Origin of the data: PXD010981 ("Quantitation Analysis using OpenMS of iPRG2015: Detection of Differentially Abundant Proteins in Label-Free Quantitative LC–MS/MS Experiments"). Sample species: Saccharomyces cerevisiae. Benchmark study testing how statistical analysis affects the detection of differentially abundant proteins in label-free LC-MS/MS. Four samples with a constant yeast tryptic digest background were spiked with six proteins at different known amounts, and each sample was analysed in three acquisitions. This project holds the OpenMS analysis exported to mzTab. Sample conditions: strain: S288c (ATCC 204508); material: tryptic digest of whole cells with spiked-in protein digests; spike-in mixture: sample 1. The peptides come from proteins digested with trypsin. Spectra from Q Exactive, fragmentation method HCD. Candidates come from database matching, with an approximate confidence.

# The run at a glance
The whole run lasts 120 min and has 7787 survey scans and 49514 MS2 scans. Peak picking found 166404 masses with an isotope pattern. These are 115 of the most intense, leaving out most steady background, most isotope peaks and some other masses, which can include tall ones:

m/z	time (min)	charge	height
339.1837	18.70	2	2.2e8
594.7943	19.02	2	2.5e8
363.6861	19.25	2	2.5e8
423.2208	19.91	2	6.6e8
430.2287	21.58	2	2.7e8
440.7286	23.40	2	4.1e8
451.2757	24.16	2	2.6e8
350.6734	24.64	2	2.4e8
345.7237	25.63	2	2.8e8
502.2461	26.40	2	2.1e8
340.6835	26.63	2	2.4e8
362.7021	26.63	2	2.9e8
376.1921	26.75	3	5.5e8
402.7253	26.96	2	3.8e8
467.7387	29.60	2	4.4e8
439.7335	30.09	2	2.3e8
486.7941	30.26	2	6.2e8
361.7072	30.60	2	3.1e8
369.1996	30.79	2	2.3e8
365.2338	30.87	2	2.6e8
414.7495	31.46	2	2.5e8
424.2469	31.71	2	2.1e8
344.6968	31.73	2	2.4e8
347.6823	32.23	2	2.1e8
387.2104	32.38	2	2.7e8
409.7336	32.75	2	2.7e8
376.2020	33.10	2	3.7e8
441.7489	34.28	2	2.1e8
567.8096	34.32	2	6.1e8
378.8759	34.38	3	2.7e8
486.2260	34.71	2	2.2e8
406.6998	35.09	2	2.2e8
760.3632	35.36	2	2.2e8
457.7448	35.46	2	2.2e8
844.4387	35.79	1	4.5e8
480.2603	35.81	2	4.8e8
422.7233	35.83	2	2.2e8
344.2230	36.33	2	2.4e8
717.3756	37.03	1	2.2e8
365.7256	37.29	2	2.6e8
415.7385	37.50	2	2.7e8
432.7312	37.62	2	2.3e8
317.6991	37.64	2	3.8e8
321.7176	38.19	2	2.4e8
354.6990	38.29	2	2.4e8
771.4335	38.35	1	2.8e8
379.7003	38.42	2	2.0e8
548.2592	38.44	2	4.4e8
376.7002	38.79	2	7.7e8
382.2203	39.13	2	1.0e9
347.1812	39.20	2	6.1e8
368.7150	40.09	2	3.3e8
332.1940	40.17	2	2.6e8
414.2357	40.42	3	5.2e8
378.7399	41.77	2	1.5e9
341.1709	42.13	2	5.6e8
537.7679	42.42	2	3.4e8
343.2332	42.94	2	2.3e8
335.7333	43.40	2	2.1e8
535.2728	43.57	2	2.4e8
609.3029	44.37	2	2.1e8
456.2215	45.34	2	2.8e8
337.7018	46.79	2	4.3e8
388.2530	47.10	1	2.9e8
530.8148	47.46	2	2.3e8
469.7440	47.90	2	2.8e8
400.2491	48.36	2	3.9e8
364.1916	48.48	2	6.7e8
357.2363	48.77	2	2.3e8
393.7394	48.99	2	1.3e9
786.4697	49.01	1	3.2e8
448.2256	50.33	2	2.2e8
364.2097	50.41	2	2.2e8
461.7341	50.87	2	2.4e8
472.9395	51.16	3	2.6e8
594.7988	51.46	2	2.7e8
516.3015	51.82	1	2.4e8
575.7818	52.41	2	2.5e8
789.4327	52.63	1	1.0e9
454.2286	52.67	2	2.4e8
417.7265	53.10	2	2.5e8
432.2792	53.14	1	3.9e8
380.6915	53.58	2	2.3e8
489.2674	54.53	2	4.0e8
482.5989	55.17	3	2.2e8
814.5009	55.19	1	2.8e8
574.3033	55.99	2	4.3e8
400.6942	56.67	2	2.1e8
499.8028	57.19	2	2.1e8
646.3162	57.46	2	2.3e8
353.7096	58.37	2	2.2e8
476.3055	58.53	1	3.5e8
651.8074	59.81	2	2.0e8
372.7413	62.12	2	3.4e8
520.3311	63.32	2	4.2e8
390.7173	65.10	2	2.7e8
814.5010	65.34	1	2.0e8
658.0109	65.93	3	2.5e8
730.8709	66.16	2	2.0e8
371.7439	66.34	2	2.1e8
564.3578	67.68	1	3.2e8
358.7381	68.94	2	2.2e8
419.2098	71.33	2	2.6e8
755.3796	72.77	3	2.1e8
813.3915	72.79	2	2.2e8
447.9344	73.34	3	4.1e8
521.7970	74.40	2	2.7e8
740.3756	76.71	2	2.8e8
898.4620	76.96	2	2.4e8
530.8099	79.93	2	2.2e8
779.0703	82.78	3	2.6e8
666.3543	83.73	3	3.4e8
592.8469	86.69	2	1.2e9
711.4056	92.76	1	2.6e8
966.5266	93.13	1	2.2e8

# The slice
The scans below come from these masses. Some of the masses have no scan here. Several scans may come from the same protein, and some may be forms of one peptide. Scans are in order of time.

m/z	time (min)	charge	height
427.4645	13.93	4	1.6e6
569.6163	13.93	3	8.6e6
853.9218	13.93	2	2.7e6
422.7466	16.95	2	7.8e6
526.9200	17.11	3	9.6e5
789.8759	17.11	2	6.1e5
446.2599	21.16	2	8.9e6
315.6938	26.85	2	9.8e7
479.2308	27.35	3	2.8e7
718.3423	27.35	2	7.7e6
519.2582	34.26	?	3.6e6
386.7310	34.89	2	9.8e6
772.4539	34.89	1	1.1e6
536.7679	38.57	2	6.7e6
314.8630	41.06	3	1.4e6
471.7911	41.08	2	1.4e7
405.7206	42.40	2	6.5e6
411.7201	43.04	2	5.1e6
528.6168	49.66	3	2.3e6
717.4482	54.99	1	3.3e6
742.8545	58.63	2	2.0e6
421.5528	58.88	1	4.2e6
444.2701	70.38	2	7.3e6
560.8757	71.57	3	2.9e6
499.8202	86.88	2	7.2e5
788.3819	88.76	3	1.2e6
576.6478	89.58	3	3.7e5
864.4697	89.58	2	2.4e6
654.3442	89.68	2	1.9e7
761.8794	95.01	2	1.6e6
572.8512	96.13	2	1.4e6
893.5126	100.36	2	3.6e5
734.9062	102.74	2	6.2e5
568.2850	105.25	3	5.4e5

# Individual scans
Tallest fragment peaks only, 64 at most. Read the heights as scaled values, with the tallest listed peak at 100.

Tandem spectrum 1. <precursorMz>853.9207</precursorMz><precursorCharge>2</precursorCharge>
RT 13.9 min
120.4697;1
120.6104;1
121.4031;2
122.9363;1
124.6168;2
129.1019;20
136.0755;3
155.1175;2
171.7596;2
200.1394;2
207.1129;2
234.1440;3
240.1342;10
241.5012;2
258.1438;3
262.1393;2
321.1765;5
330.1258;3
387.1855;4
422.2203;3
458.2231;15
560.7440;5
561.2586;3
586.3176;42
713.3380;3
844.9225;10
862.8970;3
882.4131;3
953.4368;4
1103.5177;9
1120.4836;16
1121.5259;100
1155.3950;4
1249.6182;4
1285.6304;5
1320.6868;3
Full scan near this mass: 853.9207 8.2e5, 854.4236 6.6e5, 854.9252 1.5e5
Top candidate: KEEAKPAATETETSSK
Estimated confidence: 99%
Source protein: Elongation factor 1-gamma 1 (CAM1, P29547)
Fragment assignments: 129.10 [y1-H2O+]; 200.14 [internal-AK]; 234.14 [y2+]; 240.13 [b2-H2O+]; 258.14 [b2+]; 321.18 [y3+]; 330.13 [internal-EEA]; 387.19 [b3+]; 422.22 [y4+]; 458.22 [b4+]; 561.26 [y11++]; 586.32 [b5+]; 844.92 [precursor-H2O++]; 882.41 [y8+]; 953.44 [y9+]; 1103.52 [y11-H2O+]; 1121.53 [y11+]; 1249.62 [y12+]; 1285.63 [b12+]

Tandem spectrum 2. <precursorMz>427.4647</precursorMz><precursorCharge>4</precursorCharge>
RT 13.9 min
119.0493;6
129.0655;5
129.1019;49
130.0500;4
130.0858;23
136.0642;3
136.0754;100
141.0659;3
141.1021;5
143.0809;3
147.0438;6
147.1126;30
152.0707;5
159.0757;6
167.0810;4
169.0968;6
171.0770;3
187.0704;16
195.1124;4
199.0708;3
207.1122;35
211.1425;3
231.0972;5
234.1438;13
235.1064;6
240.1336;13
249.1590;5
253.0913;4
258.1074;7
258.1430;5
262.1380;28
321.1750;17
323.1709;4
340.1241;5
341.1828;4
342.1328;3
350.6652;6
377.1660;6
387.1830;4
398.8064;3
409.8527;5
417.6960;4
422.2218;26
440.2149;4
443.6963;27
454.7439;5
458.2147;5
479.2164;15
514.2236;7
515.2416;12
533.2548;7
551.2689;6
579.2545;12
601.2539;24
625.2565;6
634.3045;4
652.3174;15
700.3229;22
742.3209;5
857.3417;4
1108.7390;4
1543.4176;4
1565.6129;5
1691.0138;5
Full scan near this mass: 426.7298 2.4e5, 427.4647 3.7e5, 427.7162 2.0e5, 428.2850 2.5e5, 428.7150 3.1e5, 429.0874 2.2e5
Same neutral mass as scan 1, at another charge and at about the same time. Shared peaks include that scan's b2+, b3+, b4+, y2+, y3+ and y4+.
Top candidate: KEEAKPAATETETSSK
Estimated confidence: 99%
Source protein: Elongation factor 1-gamma 1 (CAM1, P29547)
Fragment assignments: 129.10 [y1-H2O+]; 130.09 [y1-NH3+]; 147.11 [y1+]; 234.14 [y2+]; 240.13 [b2-H2O+]; 258.14 [b2+]; 321.18 [y3+]; 341.18 [internal-PAAT]; 387.18 [b3+]; 422.22 [y4+]; 440.21 [b4-H2O+]; 454.74 [b9-H2O++]; 458.21 [b4+]; 533.25 [y5-H2O+]; 551.27 [y5+]; 634.30 [y6-H2O+]; 652.32 [y6+]

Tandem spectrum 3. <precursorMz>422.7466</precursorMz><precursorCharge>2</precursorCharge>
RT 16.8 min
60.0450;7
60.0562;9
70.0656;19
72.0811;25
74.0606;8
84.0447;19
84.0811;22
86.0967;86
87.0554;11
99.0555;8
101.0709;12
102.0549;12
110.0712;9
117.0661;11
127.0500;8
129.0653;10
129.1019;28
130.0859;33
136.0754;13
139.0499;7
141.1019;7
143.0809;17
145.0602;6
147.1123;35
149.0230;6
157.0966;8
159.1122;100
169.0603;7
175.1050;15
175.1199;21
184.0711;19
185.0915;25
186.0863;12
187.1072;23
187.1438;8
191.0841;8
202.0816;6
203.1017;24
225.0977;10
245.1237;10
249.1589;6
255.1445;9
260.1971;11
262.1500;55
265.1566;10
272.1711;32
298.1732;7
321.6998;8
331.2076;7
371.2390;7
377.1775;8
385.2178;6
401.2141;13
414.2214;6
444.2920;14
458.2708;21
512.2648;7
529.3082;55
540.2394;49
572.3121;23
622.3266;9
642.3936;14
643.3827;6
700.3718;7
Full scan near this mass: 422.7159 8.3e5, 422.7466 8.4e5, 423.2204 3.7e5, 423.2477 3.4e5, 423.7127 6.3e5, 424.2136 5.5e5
Top candidate: TTLPERK
Estimated confidence: 70%
Source protein: Hexokinase-1 (HXK1, P04806), if the peptide is right
Fragment assignments: 70.07 [imm(P)]; 74.06 [a1+]; 84.04 [imm(E-H2O)]; 84.08 [imm(K-NH3)]; 86.10 [imm(L/I)]; 102.05 [imm(E)]; 129.10 [y1-H2O+]; 130.09 [y1-NH3+]; 147.11 [y1+]; 175.11 [a2+]; 185.09 [b2-H2O+]; 203.10 [b2+]; 265.16 [y4++]; 298.17 [b3-H2O+]; 321.70 [y5++]; 529.31 [y4+]; 642.39 [y5+]
Probable second peptide in the scan: GSGANSVPR, 2+, precursor 422.72. Ions: 145.06 [b2+]; 175.12 [y1+]; 202.08 [b3+]; 272.17 [y2+]; 371.24 [y3+]; 458.27 [y4+]; 572.31 [y5+]; 700.37 [y7+]

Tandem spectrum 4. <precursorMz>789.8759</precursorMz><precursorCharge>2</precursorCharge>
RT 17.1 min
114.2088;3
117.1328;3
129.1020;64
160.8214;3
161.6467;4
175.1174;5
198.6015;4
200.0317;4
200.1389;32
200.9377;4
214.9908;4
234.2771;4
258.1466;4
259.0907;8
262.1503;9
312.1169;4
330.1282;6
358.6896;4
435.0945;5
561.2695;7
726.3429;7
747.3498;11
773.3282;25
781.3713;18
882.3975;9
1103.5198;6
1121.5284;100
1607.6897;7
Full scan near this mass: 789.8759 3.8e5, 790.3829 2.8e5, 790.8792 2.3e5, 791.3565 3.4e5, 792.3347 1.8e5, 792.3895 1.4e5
Relative to scan 1, this peptide measures about 128.09 Da lighter. Shared peaks include scan 1's y8+, y11+ and y11++. Shifted by that mass: that scan's b3+ to 259.09 (b2+ here), b4+ to 330.13 (b3+ here).
Top candidate: EEAKPAATETETSSK
Estimated confidence: 90%
Source protein: Elongation factor 1-gamma 1 (CAM1, P29547)
Fragment assignments: 129.10 [y1-H2O+]; 200.14 [internal-AK]; 259.09 [b2+]; 312.12 [b3-H2O+]; 330.13 [b3+]; 561.27 [y11++]; 781.37 [y7+]; 882.40 [y8+]; 1103.52 [y11-H2O+]; 1121.53 [y11+]

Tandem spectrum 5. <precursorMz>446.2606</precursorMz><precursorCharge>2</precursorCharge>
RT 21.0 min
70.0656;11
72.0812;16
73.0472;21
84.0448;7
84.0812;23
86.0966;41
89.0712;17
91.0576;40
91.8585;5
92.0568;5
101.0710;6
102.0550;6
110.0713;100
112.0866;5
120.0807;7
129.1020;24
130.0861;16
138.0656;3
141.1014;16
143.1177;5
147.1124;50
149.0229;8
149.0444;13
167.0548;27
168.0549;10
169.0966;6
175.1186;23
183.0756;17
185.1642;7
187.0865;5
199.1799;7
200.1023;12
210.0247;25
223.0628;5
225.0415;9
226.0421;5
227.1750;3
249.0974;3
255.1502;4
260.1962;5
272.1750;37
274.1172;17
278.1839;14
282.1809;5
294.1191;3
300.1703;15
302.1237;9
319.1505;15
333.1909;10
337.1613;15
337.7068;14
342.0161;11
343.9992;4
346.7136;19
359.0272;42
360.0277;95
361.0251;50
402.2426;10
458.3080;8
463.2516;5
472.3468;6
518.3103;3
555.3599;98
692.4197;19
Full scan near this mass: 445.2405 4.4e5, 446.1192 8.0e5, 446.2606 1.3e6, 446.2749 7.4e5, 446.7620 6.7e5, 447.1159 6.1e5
Top candidate: AQHPAIVR
Estimated confidence: 95%
Source protein: Elongation factor 1-gamma 1 (CAM1, P29547)
Fragment assignments: 70.07 [imm(P)]; 72.08 [imm(V)]; 84.04 [imm(Q-NH3)]; 86.10 [imm(L/I)]; 101.07 [imm(Q)]; 110.07 [imm(H)]; 112.09 [imm(R-NH3)]; 175.12 [y1+]; 183.08 [b2-NH3+]; 200.10 [b2+]; 278.18 [y5++]; 282.18 [internal-PAI]; 319.15 [b3-H2O+]; 337.16 [b3+]; 346.71 [y6++]; 458.31 [y4+]; 555.36 [y5+]; 692.42 [y6+]

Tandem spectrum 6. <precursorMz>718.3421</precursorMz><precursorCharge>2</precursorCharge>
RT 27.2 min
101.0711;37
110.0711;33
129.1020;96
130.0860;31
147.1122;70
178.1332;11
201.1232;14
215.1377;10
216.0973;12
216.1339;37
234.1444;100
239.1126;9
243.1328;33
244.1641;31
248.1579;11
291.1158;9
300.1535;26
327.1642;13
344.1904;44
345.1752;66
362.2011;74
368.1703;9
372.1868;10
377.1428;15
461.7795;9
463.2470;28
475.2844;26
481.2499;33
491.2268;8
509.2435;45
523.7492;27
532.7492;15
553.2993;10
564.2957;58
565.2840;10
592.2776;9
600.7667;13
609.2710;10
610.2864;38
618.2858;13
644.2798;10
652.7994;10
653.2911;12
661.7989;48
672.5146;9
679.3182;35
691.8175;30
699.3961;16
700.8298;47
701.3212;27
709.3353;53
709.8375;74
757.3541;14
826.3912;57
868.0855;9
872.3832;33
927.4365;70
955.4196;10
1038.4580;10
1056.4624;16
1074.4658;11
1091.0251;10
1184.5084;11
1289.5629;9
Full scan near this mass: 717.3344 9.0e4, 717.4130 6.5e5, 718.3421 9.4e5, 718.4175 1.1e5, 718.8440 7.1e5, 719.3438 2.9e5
Top candidate: LSGNHTFDTTQSK
Estimated confidence: 99%
Source protein: Hexokinase-1 (HXK1, P04806)
Fragment assignments: 101.07 [imm(Q)]; 110.07 [imm(H)]; 129.10 [y1-H2O+]; 130.09 [y1-NH3+]; 147.11 [y1+]; 201.12 [b2+]; 216.10 [internal-QS]; 216.13 [y2-H2O+]; 234.14 [y2+]; 239.11 [internal-HT]; 344.19 [y3-H2O+]; 345.18 [y3-NH3+]; 362.20 [y3+]; 372.19 [b4+]; 463.25 [y4+]; 481.25 [a5+]; 491.23 [b5-H2O+]; 509.24 [b5+]; 523.75 [y9-H2O++]; 532.75 [y9++]; 564.30 [y5+]; 592.28 [b6-H2O+]; 609.27 [y11-H2O++]; 610.29 [b6+]; 618.29 [y11++]; 652.80 [y12-H2O++]; 653.29 [y12-NH3++]; 661.80 [y12++]; 679.32 [y6+]; 709.34 [precursor-H2O++]; 709.84 [precursor-NH3++]; 757.35 [b7+]; 826.39 [y7+]; 872.38 [b8+]; 927.44 [y8+]; 955.42 [b9-H2O+]; 1056.46 [b10-H2O+]; 1074.47 [b10+]; 1184.51 [b11-H2O+]; 1289.56 [b12+]

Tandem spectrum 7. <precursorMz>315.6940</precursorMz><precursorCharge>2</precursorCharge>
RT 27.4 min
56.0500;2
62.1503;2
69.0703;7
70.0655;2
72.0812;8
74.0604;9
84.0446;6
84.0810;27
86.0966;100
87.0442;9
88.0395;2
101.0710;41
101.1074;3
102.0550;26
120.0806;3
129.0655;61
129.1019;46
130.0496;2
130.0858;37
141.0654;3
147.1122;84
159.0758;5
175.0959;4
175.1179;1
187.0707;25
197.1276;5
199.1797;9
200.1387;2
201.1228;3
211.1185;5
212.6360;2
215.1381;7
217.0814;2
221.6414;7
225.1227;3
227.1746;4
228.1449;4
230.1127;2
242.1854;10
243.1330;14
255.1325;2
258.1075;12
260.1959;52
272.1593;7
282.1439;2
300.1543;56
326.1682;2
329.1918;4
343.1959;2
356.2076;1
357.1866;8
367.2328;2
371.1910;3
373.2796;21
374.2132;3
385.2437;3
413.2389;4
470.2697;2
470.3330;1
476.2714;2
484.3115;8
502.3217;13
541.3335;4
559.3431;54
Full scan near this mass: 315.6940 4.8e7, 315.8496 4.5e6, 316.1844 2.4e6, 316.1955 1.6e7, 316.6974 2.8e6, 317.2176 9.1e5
Top candidate: SLGIIGA
Estimated confidence: 40%
Other candidates: SLGILGA, 25%
Source protein: Hexokinase-1 (HXK1, P04806) (or a close relative), if the peptide is right
Fragment assignments for the first candidate: 86.10 [imm(L/I)]; 129.07 [y2-H2O+]; 201.12 [b2+]; 484.31 [b5+]; 541.33 [b6+]

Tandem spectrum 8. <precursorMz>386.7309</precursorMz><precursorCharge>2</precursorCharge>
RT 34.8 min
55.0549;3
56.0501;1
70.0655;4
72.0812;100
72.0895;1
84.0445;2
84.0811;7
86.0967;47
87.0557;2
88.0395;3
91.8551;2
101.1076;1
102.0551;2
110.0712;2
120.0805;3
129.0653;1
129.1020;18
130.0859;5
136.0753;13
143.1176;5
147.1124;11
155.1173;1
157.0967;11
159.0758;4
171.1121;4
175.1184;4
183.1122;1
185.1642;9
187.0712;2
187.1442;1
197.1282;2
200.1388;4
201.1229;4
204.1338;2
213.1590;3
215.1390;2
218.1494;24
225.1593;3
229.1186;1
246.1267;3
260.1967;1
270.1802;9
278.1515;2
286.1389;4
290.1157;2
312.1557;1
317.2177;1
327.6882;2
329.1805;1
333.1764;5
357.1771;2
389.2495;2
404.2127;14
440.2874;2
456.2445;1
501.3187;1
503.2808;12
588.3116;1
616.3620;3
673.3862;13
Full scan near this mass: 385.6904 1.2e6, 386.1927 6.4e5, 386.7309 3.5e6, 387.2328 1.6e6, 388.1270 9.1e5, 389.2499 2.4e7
Top candidate: VGLVADAK
Estimated confidence: 99%
Source protein: Alanine/arginine aminopeptidase (AAP1, P37898)
Fragment assignments: 72.08 [imm(V)]; 84.08 [imm(K-NH3)]; 86.10 [imm(L/I)]; 88.04 [imm(D)]; 101.11 [imm(K)]; 129.10 [a2+]; 130.09 [y1-NH3+]; 143.12 [internal-GL-CO]; 147.11 [y1+]; 157.10 [b2+]; 159.08 [internal-AD-CO]; 171.11 [internal-GL]; 185.16 [internal-LV-CO]; 187.07 [internal-AD]; 200.14 [y2-H2O+]; 201.12 [y2-NH3+]; 213.16 [internal-LV]; 218.15 [y2+]; 270.18 [b3+]; 286.14 [internal-VAD]; 333.18 [y3+]; 357.18 [internal-VADA]; 404.21 [y4+]; 440.29 [b5+]; 503.28 [y5+]; 616.36 [y6+]; 673.39 [y7+]

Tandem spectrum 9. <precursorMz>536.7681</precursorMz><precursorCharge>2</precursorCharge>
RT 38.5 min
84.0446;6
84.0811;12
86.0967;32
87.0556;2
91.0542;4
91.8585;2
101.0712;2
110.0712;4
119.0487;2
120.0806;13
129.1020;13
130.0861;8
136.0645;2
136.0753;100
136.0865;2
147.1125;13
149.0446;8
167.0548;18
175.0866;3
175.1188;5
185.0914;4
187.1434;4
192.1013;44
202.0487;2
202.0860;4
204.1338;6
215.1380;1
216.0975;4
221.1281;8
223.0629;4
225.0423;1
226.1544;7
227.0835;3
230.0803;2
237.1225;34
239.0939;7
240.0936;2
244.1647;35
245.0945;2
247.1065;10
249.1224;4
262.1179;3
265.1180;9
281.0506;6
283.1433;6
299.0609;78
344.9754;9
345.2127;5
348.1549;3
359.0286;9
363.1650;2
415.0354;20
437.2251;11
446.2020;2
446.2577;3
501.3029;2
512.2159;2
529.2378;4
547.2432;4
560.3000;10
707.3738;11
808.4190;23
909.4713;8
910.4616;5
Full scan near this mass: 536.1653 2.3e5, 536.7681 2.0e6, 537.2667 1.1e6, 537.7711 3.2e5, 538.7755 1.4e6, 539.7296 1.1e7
Top candidate: YTTFNTTPK
Estimated confidence: 99%
Source protein: Alanine/arginine aminopeptidase (AAP1, P37898)
Fragment assignments: 84.08 [imm(K-NH3)]; 87.06 [imm(N)]; 120.08 [imm(F)]; 129.10 [y1-H2O+]; 130.09 [y1-NH3+]; 136.08 [imm(Y)]; 147.11 [y1+]; 216.10 [internal-NT]; 221.13 [internal-TF-CO]; 226.15 [y2-H2O+]; 237.12 [a2+]; 244.16 [y2+]; 247.11 [b2-H2O+]; 249.12 [internal-TF]; 262.12 [internal-FN]; 265.12 [b2+]; 345.21 [y3+]; 348.15 [b3-H2O+]; 363.17 [internal-TFN]; 446.26 [y4+]; 560.30 [y5+]; 707.37 [y6+]; 808.42 [y7+]; 909.47 [y8+]

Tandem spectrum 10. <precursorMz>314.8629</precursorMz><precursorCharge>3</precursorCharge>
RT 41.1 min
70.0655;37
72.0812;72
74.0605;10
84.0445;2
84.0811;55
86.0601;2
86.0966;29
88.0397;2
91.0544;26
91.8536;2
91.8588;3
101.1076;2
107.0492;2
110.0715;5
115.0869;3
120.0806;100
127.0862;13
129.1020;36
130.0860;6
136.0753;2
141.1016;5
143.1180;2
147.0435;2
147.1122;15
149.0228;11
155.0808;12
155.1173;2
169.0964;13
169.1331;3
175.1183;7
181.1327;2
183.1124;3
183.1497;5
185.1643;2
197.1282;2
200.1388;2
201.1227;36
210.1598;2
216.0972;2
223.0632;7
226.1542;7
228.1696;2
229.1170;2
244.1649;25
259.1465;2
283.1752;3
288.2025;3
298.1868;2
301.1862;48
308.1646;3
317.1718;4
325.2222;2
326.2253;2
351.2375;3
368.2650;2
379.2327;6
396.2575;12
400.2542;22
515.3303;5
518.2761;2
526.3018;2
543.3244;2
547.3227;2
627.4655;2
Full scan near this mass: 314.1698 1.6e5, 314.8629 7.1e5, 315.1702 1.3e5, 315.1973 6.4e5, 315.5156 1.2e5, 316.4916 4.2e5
Top candidate: KVPAFVGPK
Estimated confidence: 99%
Source protein: Elongation factor 1-gamma 1 (CAM1, P29547)
Fragment assignments: 70.07 [imm(P)]; 72.08 [imm(V)]; 74.06 [y1++]; 84.08 [imm(K-NH3)]; 101.11 [a1+]; 120.08 [imm(F)]; 127.09 [internal-GP-CO]; 129.10 [y1-H2O+]; 130.09 [y1-NH3+]; 141.10 [internal-PA-CO]; 147.11 [y1+]; 155.08 [internal-GP]; 169.10 [internal-PA]; 169.13 [internal-VP-CO]; 197.13 [internal-VP]; 210.16 [b2-H2O+]; 226.15 [y2-H2O+]; 228.17 [b2+]; 244.16 [y2+]; 283.18 [y3-H2O+]; 301.19 [y3+]; 325.22 [b3+]; 368.27 [a4+]; 379.23 [b4-NH3+]; 396.26 [b4+]; 400.25 [y4+]; 515.33 [a5+]; 526.30 [b5-NH3+]; 543.32 [b5+]; 547.32 [y5+]

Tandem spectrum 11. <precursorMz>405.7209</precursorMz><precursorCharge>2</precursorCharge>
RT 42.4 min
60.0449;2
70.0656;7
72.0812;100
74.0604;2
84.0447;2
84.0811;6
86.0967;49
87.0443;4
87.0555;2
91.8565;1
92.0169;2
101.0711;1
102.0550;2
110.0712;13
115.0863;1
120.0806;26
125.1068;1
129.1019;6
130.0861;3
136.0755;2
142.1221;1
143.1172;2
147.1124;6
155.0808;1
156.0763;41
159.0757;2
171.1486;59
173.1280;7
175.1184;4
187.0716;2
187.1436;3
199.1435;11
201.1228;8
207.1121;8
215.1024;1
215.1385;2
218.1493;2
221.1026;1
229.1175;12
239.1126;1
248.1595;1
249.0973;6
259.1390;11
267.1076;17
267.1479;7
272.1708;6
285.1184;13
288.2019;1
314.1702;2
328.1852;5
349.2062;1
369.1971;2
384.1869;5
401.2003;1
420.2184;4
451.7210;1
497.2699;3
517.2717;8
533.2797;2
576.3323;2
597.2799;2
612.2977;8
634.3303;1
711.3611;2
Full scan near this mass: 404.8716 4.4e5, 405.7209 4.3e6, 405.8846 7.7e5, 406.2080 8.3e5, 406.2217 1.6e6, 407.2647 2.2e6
Top candidate: SFNLTTK
Estimated confidence: 55%
Source protein: General negative regulator of transcription subunit 1 (CDC39, P25655), if the peptide is right
Fragment assignments: 60.04 [a1+]; 74.06 [imm(T)]; 84.08 [imm(K-NH3)]; 86.10 [imm(L/I)]; 87.06 [imm(N)]; 120.08 [imm(F)]; 129.10 [y1-H2O+]; 130.09 [y1-NH3+]; 147.11 [y1+]; 207.11 [a2+]; 248.16 [y2+]; 349.21 [y3+]; 576.33 [y5+]

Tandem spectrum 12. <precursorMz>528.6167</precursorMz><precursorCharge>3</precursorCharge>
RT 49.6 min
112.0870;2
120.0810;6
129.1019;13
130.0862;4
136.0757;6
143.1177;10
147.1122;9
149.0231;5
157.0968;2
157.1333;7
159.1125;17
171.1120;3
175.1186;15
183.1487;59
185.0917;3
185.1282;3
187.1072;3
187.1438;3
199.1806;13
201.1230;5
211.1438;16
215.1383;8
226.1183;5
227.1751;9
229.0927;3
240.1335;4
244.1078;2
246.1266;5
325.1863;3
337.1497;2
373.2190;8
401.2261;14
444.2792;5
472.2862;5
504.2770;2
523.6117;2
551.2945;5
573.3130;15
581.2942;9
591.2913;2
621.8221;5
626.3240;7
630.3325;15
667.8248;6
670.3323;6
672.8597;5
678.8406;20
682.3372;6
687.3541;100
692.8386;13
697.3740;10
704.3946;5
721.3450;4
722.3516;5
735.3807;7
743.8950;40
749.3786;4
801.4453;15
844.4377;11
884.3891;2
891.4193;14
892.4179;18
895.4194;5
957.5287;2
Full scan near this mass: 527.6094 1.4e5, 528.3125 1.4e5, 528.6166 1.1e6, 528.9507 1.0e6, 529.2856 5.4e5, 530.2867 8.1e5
Top candidate: PINNGNLFANRPTR
Estimated confidence: 90%
Source protein: GPI transamidase component GPI16 (GPI16, P38875)
Fragment assignments: 112.09 [imm(R-NH3)]; 120.08 [imm(F)]; 175.12 [y1+]; 183.15 [a2+]; 211.14 [b2+]; 229.09 [internal-NN]; 325.19 [b3+]; 373.22 [y3+]; 573.31 [y10++]; 621.82 [y11-NH3++]; 630.33 [y11++]; 678.84 [y12-NH3++]; 687.35 [y12++]; 697.37 [y6-NH3+]; 735.38 [y13-NH3++]; 743.90 [y13++]; 844.44 [y7-NH3+]; 957.53 [y8-NH3+]

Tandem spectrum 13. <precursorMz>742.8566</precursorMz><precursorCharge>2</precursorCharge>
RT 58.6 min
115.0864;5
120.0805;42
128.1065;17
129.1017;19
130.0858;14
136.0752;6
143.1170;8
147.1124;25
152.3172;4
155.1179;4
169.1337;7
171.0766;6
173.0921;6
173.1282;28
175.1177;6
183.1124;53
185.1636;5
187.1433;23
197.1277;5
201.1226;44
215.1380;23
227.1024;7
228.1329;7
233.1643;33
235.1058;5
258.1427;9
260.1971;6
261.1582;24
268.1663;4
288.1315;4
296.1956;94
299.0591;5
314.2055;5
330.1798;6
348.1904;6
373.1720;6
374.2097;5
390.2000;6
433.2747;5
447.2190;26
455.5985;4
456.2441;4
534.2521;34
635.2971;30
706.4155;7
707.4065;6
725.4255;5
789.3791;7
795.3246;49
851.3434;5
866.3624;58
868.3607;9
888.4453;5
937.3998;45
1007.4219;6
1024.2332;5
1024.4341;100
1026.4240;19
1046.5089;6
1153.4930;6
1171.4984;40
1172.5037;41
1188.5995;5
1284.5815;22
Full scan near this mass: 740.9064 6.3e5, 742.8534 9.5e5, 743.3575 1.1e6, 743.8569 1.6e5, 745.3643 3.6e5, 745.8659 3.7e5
Top candidate: VTLFSAAC[Carbamidomethyl]TSGNEK
Estimated confidence: 99%
Source protein: Alanine/arginine aminopeptidase (AAP1, P37898)
Fragment assignments: 120.08 [imm(F)]; 129.10 [y1-H2O+]; 130.09 [y1-NH3+]; 147.11 [y1+]; 173.13 [a2+]; 183.11 [b2-H2O+]; 187.14 [internal-TL-CO]; 197.13 [internal-TL-H2O]; 201.12 [b2+]; 215.14 [internal-TL]; 233.16 [internal-LF-CO]; 235.11 [internal-FS]; 258.14 [y2-H2O+]; 261.16 [internal-LF]; 296.20 [b3-H2O+]; 314.21 [b3+]; 330.18 [internal-LFS-H2O]; 348.19 [internal-LFS]; 373.17 [y3-NH3+]; 390.20 [y3+]; 447.22 [y4+]; 534.25 [y5+]; 635.30 [y6+]; 795.32 [y7+]; 866.36 [y8+]; 937.40 [y9+]; 1024.43 [y10+]; 1153.49 [y11-H2O+]; 1171.50 [y11+]; 1172.50 [y11+ isotope]; 1284.58 [y12+]

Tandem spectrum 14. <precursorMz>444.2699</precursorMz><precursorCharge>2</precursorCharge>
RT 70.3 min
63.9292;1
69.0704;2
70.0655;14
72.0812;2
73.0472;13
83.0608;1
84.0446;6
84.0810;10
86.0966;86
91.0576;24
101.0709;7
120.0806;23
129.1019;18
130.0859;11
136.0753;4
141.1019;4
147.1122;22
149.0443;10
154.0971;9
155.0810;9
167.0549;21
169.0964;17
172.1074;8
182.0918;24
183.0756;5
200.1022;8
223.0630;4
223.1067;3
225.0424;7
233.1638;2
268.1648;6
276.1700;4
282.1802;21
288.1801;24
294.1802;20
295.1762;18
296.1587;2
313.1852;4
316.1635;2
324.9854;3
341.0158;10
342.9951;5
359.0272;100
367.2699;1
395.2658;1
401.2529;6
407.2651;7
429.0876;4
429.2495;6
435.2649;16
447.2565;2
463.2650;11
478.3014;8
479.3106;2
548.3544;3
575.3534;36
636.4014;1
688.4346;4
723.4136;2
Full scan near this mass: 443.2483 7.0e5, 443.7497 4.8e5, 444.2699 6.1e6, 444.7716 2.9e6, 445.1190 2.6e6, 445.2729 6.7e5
Top candidate: QAIPALFK
Estimated confidence: 99%
Source protein: Alanine/arginine aminopeptidase (AAP1, P37898)
Fragment assignments: 70.07 [imm(P)]; 84.04 [imm(Q-NH3)]; 84.08 [imm(K-NH3)]; 86.10 [imm(L/I)]; 101.07 [a1+]; 120.08 [imm(F)]; 129.10 [y1-H2O+]; 130.09 [y1-NH3+]; 141.10 [internal-PA-CO]; 147.11 [y1+]; 169.10 [internal-PA]; 172.11 [a2+]; 182.09 [b2-H2O+]; 183.08 [b2-NH3+]; 200.10 [b2+]; 276.17 [y2-H2O+]; 282.18 [internal-AIP]; 288.18 [y5++]; 294.18 [y2+]; 295.18 [b3-H2O+]; 296.16 [b3-NH3+]; 313.19 [b3+]; 395.27 [internal-IPAL]; 407.27 [y3+]; 429.25 [internal-PALF]; 435.26 [precursor-H2O++]; 463.27 [b5-H2O+]; 478.30 [y4+]; 575.35 [y5+]; 688.43 [y6+]; 723.41 [b7-H2O+]

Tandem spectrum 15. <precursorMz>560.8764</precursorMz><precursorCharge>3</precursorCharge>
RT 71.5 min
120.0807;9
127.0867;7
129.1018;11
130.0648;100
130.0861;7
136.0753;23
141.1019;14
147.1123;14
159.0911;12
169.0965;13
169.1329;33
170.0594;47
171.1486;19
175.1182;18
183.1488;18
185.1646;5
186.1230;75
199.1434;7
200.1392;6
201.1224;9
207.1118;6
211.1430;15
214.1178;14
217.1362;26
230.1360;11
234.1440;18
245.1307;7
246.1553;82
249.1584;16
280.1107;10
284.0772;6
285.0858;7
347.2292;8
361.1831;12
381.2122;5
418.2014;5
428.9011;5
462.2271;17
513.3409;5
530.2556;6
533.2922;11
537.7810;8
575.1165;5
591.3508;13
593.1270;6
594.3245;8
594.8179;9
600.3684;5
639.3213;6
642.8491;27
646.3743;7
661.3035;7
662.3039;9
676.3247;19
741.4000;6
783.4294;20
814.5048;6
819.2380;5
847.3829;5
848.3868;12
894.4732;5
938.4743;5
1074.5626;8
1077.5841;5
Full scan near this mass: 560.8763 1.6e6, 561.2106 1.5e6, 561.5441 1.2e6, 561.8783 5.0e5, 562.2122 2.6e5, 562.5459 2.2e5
Top candidate: no peptide assigned

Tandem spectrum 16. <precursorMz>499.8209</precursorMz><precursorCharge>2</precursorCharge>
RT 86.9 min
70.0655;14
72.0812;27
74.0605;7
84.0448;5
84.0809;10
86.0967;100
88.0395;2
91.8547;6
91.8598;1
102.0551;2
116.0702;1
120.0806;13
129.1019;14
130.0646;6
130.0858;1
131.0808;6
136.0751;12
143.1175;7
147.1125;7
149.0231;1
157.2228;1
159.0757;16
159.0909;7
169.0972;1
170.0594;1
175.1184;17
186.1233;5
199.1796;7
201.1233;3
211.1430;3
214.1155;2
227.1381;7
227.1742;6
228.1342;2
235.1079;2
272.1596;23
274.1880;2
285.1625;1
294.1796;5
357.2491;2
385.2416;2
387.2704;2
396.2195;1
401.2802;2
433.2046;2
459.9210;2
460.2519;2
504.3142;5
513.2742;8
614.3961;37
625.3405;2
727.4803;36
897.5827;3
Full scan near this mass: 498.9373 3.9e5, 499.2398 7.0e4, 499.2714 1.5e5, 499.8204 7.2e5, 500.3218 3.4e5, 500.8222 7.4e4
Top candidate: TGLLLNLVR
Estimated confidence: 99%
Source protein: GTPase-GDP dissociation stimulator BEM4 (BEM4, P39011)
Fragment assignments: 72.08 [imm(V)]; 74.06 [a1+]; 86.10 [imm(L/I)]; 131.08 [a2+]; 159.08 [b2+]; 175.12 [y1+]; 199.18 [internal-LL-CO]; 227.17 [internal-LL]; 228.13 [internal-LN]; 272.16 [b3+]; 274.19 [y2+]; 357.25 [a4+]; 385.24 [b4+]; 387.27 [y3+]; 614.40 [y5+]; 727.48 [y6+]; 897.58 [y8+]

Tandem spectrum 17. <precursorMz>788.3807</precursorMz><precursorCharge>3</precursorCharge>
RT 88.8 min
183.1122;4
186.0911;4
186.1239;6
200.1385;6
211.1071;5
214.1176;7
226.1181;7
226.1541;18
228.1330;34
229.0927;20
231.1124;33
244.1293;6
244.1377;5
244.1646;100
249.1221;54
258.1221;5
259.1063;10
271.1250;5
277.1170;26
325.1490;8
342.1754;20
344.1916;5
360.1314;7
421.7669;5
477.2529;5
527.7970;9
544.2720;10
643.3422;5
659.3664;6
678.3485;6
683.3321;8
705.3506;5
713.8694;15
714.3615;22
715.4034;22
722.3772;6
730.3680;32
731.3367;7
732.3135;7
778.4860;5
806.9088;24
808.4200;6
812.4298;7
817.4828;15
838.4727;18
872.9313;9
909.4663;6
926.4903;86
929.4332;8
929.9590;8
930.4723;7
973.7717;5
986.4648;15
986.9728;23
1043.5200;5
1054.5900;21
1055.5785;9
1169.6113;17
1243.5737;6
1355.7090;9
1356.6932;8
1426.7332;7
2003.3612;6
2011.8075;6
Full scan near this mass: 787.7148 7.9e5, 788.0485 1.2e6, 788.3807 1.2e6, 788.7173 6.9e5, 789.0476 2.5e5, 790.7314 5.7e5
Top candidate: EFINNMWAWDKPVSVNGEPK at M+2
Estimated confidence: 85%
Other candidates: EFIN[Deamidated]NMWAWDKPVSVNGEPK at M+1, 10%
Source protein: Elongation factor 1-gamma 1 (CAM1, P29547)
Fragment assignments for the first candidate: 186.12 [internal-VN-CO]; 200.14 [internal-IN-CO]; 214.12 [internal-VN]; 226.15 [y2-H2O+]; 228.13 [internal-IN]; 229.09 [internal-NN]; 244.13 [internal-DK]; 244.16 [y2+]; 249.12 [a2+]; 258.12 [internal-WA]; 259.11 [b2-H2O+]; 277.12 [b2+]; 342.18 [internal-INN]; 360.13 [internal-NNM]; 527.80 [y10++]; 544.27 [y5+]; 643.34 [y6+]; 678.35 [y12++]; 705.35 [y13-NH3++]; 713.87 [y13++]; 730.37 [y7+]; 806.91 [y14++]; 909.47 [y9-NH3+]; 926.49 [y9+]; 986.46 [y17++]; 986.97 [y17++ isotope]; 1054.59 [y10+]; 1169.61 [y11+]; 1355.71 [y12+]; 1426.73 [y13+]

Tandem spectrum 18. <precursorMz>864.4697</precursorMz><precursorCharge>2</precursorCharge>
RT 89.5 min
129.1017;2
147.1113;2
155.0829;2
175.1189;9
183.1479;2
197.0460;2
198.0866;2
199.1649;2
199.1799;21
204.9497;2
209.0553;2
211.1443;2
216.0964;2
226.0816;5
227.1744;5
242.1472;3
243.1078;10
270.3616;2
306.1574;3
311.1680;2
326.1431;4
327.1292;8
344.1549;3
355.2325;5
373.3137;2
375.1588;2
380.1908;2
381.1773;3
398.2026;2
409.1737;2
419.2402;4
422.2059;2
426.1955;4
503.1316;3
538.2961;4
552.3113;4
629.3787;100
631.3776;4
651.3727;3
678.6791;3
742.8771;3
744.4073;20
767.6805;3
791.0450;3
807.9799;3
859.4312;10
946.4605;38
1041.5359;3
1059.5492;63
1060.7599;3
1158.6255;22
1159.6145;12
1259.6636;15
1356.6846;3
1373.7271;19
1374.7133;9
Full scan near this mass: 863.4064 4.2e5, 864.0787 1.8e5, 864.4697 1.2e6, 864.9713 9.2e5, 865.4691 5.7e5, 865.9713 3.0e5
Top candidate: LIQNTVLSDDPILMR
Estimated confidence: 99%
Source protein: General negative regulator of transcription subunit 1 (CDC39, P25655)
Fragment assignments: 175.12 [y1+]; 183.15 [internal-PI-CO]; 198.09 [internal-NT-H2O]; 199.18 [a2+]; 211.14 [internal-PI]; 216.10 [internal-NT]; 227.17 [b2+]; 242.15 [internal-IQ]; 243.11 [internal-QN]; 306.16 [y2+]; 326.14 [internal-QNT-H2O]; 344.15 [internal-QNT]; 355.23 [b3+]; 419.24 [y3+]; 552.31 [b5-H2O+]; 629.38 [y5+]; 651.37 [b6-H2O+]; 742.88 [y13-NH3++]; 744.41 [y6+]; 859.43 [y7+]; 946.46 [y8+]; 1041.54 [y9-H2O+]; 1059.55 [y9+]; 1158.63 [y10+]; 1259.66 [y11+]; 1356.68 [y12-NH3+]

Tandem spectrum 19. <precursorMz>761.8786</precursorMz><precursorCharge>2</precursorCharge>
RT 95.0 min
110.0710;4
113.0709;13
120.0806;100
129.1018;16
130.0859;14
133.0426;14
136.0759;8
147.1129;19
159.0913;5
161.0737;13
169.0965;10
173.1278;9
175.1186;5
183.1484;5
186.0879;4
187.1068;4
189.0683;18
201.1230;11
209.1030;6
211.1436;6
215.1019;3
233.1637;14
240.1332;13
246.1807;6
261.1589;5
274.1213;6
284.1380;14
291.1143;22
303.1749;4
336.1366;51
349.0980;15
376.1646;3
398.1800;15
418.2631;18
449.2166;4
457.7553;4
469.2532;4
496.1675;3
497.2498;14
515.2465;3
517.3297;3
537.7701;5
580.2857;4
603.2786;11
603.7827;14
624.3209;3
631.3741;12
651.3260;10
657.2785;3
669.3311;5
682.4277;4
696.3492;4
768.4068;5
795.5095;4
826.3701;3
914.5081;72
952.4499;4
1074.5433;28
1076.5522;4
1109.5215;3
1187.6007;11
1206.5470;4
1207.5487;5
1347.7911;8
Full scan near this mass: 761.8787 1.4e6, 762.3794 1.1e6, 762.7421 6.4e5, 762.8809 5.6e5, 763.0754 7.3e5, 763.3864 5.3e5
Top candidate: GMFLC[Carbamidomethyl]PWNVTAVK
Estimated confidence: 99%
Source protein: Superkiller protein 3 (SKI3, P17883)
Fragment assignments: 120.08 [imm(F)]; 129.10 [y1-H2O+]; 130.09 [y1-NH3+]; 133.04 [imm(C(cam))]; 147.11 [y1+]; 159.09 [imm(W)]; 161.07 [a2+]; 173.13 [internal-VT-CO]; 189.07 [b2+]; 201.12 [internal-VT]; 233.16 [internal-FL-CO]; 246.18 [y2+]; 261.16 [internal-FL]; 274.12 [internal-LC[Carbamidomethyl]]; 284.14 [internal-PW]; 336.14 [b3+]; 398.18 [internal-PWN]; 418.26 [y4+]; 449.22 [b4+]; 457.76 [y8++]; 497.25 [internal-PWNV]; 517.33 [y5+]; 537.77 [y9++]; 631.37 [y6+]; 669.33 [internal-PWNVTA]; 914.51 [y8+]; 1074.54 [y9+]; 1187.60 [y10+]; 1206.55 [b10+]; 1207.55 [b10+ isotope]

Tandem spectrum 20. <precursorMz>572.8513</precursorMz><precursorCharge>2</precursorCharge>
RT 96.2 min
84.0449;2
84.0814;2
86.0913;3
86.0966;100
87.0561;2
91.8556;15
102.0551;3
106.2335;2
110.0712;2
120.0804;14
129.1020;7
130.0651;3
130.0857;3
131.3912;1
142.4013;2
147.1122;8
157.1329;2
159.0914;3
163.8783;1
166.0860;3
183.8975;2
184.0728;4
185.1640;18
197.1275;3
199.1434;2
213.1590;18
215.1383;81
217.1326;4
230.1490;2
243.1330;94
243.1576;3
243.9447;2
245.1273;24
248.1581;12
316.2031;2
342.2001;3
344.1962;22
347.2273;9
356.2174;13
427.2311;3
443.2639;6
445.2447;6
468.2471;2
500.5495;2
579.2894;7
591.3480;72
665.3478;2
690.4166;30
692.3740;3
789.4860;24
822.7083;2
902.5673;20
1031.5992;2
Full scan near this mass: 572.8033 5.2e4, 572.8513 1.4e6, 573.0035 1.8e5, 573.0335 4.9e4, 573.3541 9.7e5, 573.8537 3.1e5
Top candidate: LEIVVPFVTK
Estimated confidence: 99%
Source protein: General negative regulator of transcription subunit 1 (CDC39, P25655)
Fragment assignments: 84.04 [imm(E-H2O)]; 84.08 [imm(K-NH3)]; 86.10 [imm(L/I)]; 102.06 [imm(E)]; 120.08 [imm(F)]; 129.10 [y1-H2O+]; 130.09 [y1-NH3+]; 147.11 [y1+]; 185.16 [internal-IV-CO]; 197.13 [internal-VP]; 199.14 [internal-VV]; 213.16 [internal-IV]; 215.14 [a2+]; 217.13 [internal-PF-CO]; 230.15 [y2-H2O+]; 243.13 [b2+]; 245.13 [internal-PF]; 248.16 [y2+]; 342.20 [internal-EIV]; 344.20 [internal-VPF]; 347.23 [y3+]; 356.22 [b3+]; 443.26 [internal-VVPF]; 445.24 [internal-PFVT]; 591.35 [y5+]; 690.42 [y6+]; 789.49 [y7+]; 902.57 [y8+]

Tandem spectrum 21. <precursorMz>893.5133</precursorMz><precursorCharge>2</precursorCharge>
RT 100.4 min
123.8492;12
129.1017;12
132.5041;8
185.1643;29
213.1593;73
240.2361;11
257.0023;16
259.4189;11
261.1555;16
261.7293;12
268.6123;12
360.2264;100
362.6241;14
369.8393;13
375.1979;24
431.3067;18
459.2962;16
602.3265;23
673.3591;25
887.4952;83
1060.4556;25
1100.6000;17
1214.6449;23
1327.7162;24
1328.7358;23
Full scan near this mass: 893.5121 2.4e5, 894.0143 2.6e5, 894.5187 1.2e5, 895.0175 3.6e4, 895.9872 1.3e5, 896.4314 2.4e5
Top candidate: VLFVLNNVTLANLNNK
Estimated confidence: 99%
Source protein: General negative regulator of transcription subunit 1 (CDC39, P25655)
Fragment assignments: 129.10 [y1-H2O+]; 185.16 [a2+]; 213.16 [b2+]; 261.16 [y2+]; 360.23 [b3+]; 375.20 [y3+]; 459.30 [b4+]; 602.33 [y5+]; 673.36 [y6+]; 887.50 [y8+]; 1100.60 [y10+]; 1214.64 [y11+]; 1327.72 [y12+]

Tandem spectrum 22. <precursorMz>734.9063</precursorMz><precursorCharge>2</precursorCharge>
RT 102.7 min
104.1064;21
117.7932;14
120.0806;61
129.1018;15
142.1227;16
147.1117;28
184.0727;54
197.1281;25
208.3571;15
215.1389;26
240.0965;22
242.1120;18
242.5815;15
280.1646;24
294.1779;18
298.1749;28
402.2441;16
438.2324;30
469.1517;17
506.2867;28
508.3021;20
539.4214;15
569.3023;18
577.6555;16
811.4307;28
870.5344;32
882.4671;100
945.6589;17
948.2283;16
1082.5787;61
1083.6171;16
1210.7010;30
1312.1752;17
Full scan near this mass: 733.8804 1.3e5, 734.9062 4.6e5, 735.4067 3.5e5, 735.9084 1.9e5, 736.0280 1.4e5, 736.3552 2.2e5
Top candidate: LTTASIALEQFFK
Estimated confidence: 99%
Source protein: Superkiller protein 3 (SKI3, P17883)
Fragment assignments: 120.08 [imm(F)]; 129.10 [y1-H2O+]; 147.11 [y1+]; 197.13 [b2-H2O+]; 215.14 [b2+]; 294.18 [y2+]; 298.17 [b3-H2O+]; 569.30 [y4+]; 811.43 [y6+]; 882.47 [y7+]; 1082.58 [y9+]

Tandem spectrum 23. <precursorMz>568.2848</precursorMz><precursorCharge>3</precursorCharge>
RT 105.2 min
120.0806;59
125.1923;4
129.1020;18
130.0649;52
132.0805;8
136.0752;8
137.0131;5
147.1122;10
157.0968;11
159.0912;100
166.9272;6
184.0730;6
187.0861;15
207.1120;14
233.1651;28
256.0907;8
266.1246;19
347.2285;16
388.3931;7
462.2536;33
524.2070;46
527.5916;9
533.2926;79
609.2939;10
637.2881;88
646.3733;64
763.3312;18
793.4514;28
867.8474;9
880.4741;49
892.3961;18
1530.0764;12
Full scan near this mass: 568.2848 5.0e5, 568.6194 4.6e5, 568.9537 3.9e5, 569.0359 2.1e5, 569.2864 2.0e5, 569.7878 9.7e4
Top candidate: HQEELWSFIADSLK
Estimated confidence: 99%
Source protein: Hexokinase-1 (HXK1, P04806)
Fragment assignments: 120.08 [imm(F)]; 129.10 [y1-H2O+]; 147.11 [y1+]; 159.09 [imm(W)]; 266.12 [b2+]; 347.23 [y3+]; 462.25 [y4+]; 524.21 [b4+]; 533.29 [y5+]; 609.29 [a5+]; 637.29 [b5+]; 646.37 [y6+]; 793.45 [y7+]; 880.47 [y8+]; 892.40 [b7-H2O+]

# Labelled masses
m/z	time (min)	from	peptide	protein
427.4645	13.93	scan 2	KEEAKPAATETETSSK	CAM1
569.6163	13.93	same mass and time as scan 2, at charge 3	KEEAKPAATETETSSK	CAM1
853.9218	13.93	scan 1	KEEAKPAATETETSSK	CAM1
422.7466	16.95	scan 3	TTLPERK (uncertain)	HXK1, if the peptide is right
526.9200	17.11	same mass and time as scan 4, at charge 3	EEAKPAATETETSSK	CAM1
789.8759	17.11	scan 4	EEAKPAATETETSSK	CAM1
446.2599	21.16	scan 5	AQHPAIVR	CAM1
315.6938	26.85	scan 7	SLGIIGA (only a guess)	HXK1 (or a close relative), if the peptide is right
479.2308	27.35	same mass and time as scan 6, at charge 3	LSGNHTFDTTQSK	HXK1
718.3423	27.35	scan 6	LSGNHTFDTTQSK	HXK1
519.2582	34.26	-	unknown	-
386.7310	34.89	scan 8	VGLVADAK	AAP1
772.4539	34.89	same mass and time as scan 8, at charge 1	VGLVADAK	AAP1
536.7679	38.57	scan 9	YTTFNTTPK	AAP1
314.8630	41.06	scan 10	KVPAFVGPK	CAM1
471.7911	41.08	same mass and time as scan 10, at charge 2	KVPAFVGPK	CAM1
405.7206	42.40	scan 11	SFNLTTK (uncertain)	CDC39, if the peptide is right
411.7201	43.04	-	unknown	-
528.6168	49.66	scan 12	PINNGNLFANRPTR	GPI16
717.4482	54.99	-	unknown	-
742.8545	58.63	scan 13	VTLFSAAC[Carbamidomethyl]TSGNEK	AAP1
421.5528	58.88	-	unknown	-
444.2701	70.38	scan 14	QAIPALFK	AAP1
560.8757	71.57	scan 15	unknown	-
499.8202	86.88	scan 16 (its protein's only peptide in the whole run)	TGLLLNLVR	BEM4 (rests on one peptide)
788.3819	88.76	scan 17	EFINNMWAWDKPVSVNGEPK at M+2	CAM1
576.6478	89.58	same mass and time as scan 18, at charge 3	LIQNTVLSDDPILMR	CDC39
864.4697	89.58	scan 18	LIQNTVLSDDPILMR	CDC39
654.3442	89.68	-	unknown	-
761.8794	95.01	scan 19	GMFLC[Carbamidomethyl]PWNVTAVK	SKI3
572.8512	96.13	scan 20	LEIVVPFVTK	CDC39
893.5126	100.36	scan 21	VLFVLNNVTLANLNNK	CDC39
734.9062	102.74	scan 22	LTTASIALEQFFK	SKI3
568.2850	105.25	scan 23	HQEELWSFIADSLK	HXK1

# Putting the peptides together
- Scans 1, 2, 4, 5, 10 and 17: 5 peptides of Elongation factor 1-gamma 1 (CAM1, P29547). These scans cover residues 48-56, 183-190, 237-252 and 387-406 of its 415 residues.
- Scans 6 and 23: 2 peptides of Hexokinase-1 (HXK1, P04806). These scans cover residues 99-111 and 123-136 of its 485 residues. Scans 3 and 7 may belong here too.
- Scans 8, 9, 13 and 14: 4 peptides of Alanine/arginine aminopeptidase (AAP1, P37898). These scans cover residues 181-189, 553-560, 646-659 and 677-684 of its 856 residues.
- Scans 18, 20 and 21: 3 peptides of General negative regulator of transcription subunit 1 (CDC39, P25655). These scans cover residues 789-804, 918-927 and 1513-1527 of its 2108 residues. Scan 11 may belong here too.
- Scans 19 and 22: 2 peptides of Superkiller protein 3 (SKI3, P17883). These scans cover residues 1118-1130 and 1414-1426 of its 1432 residues.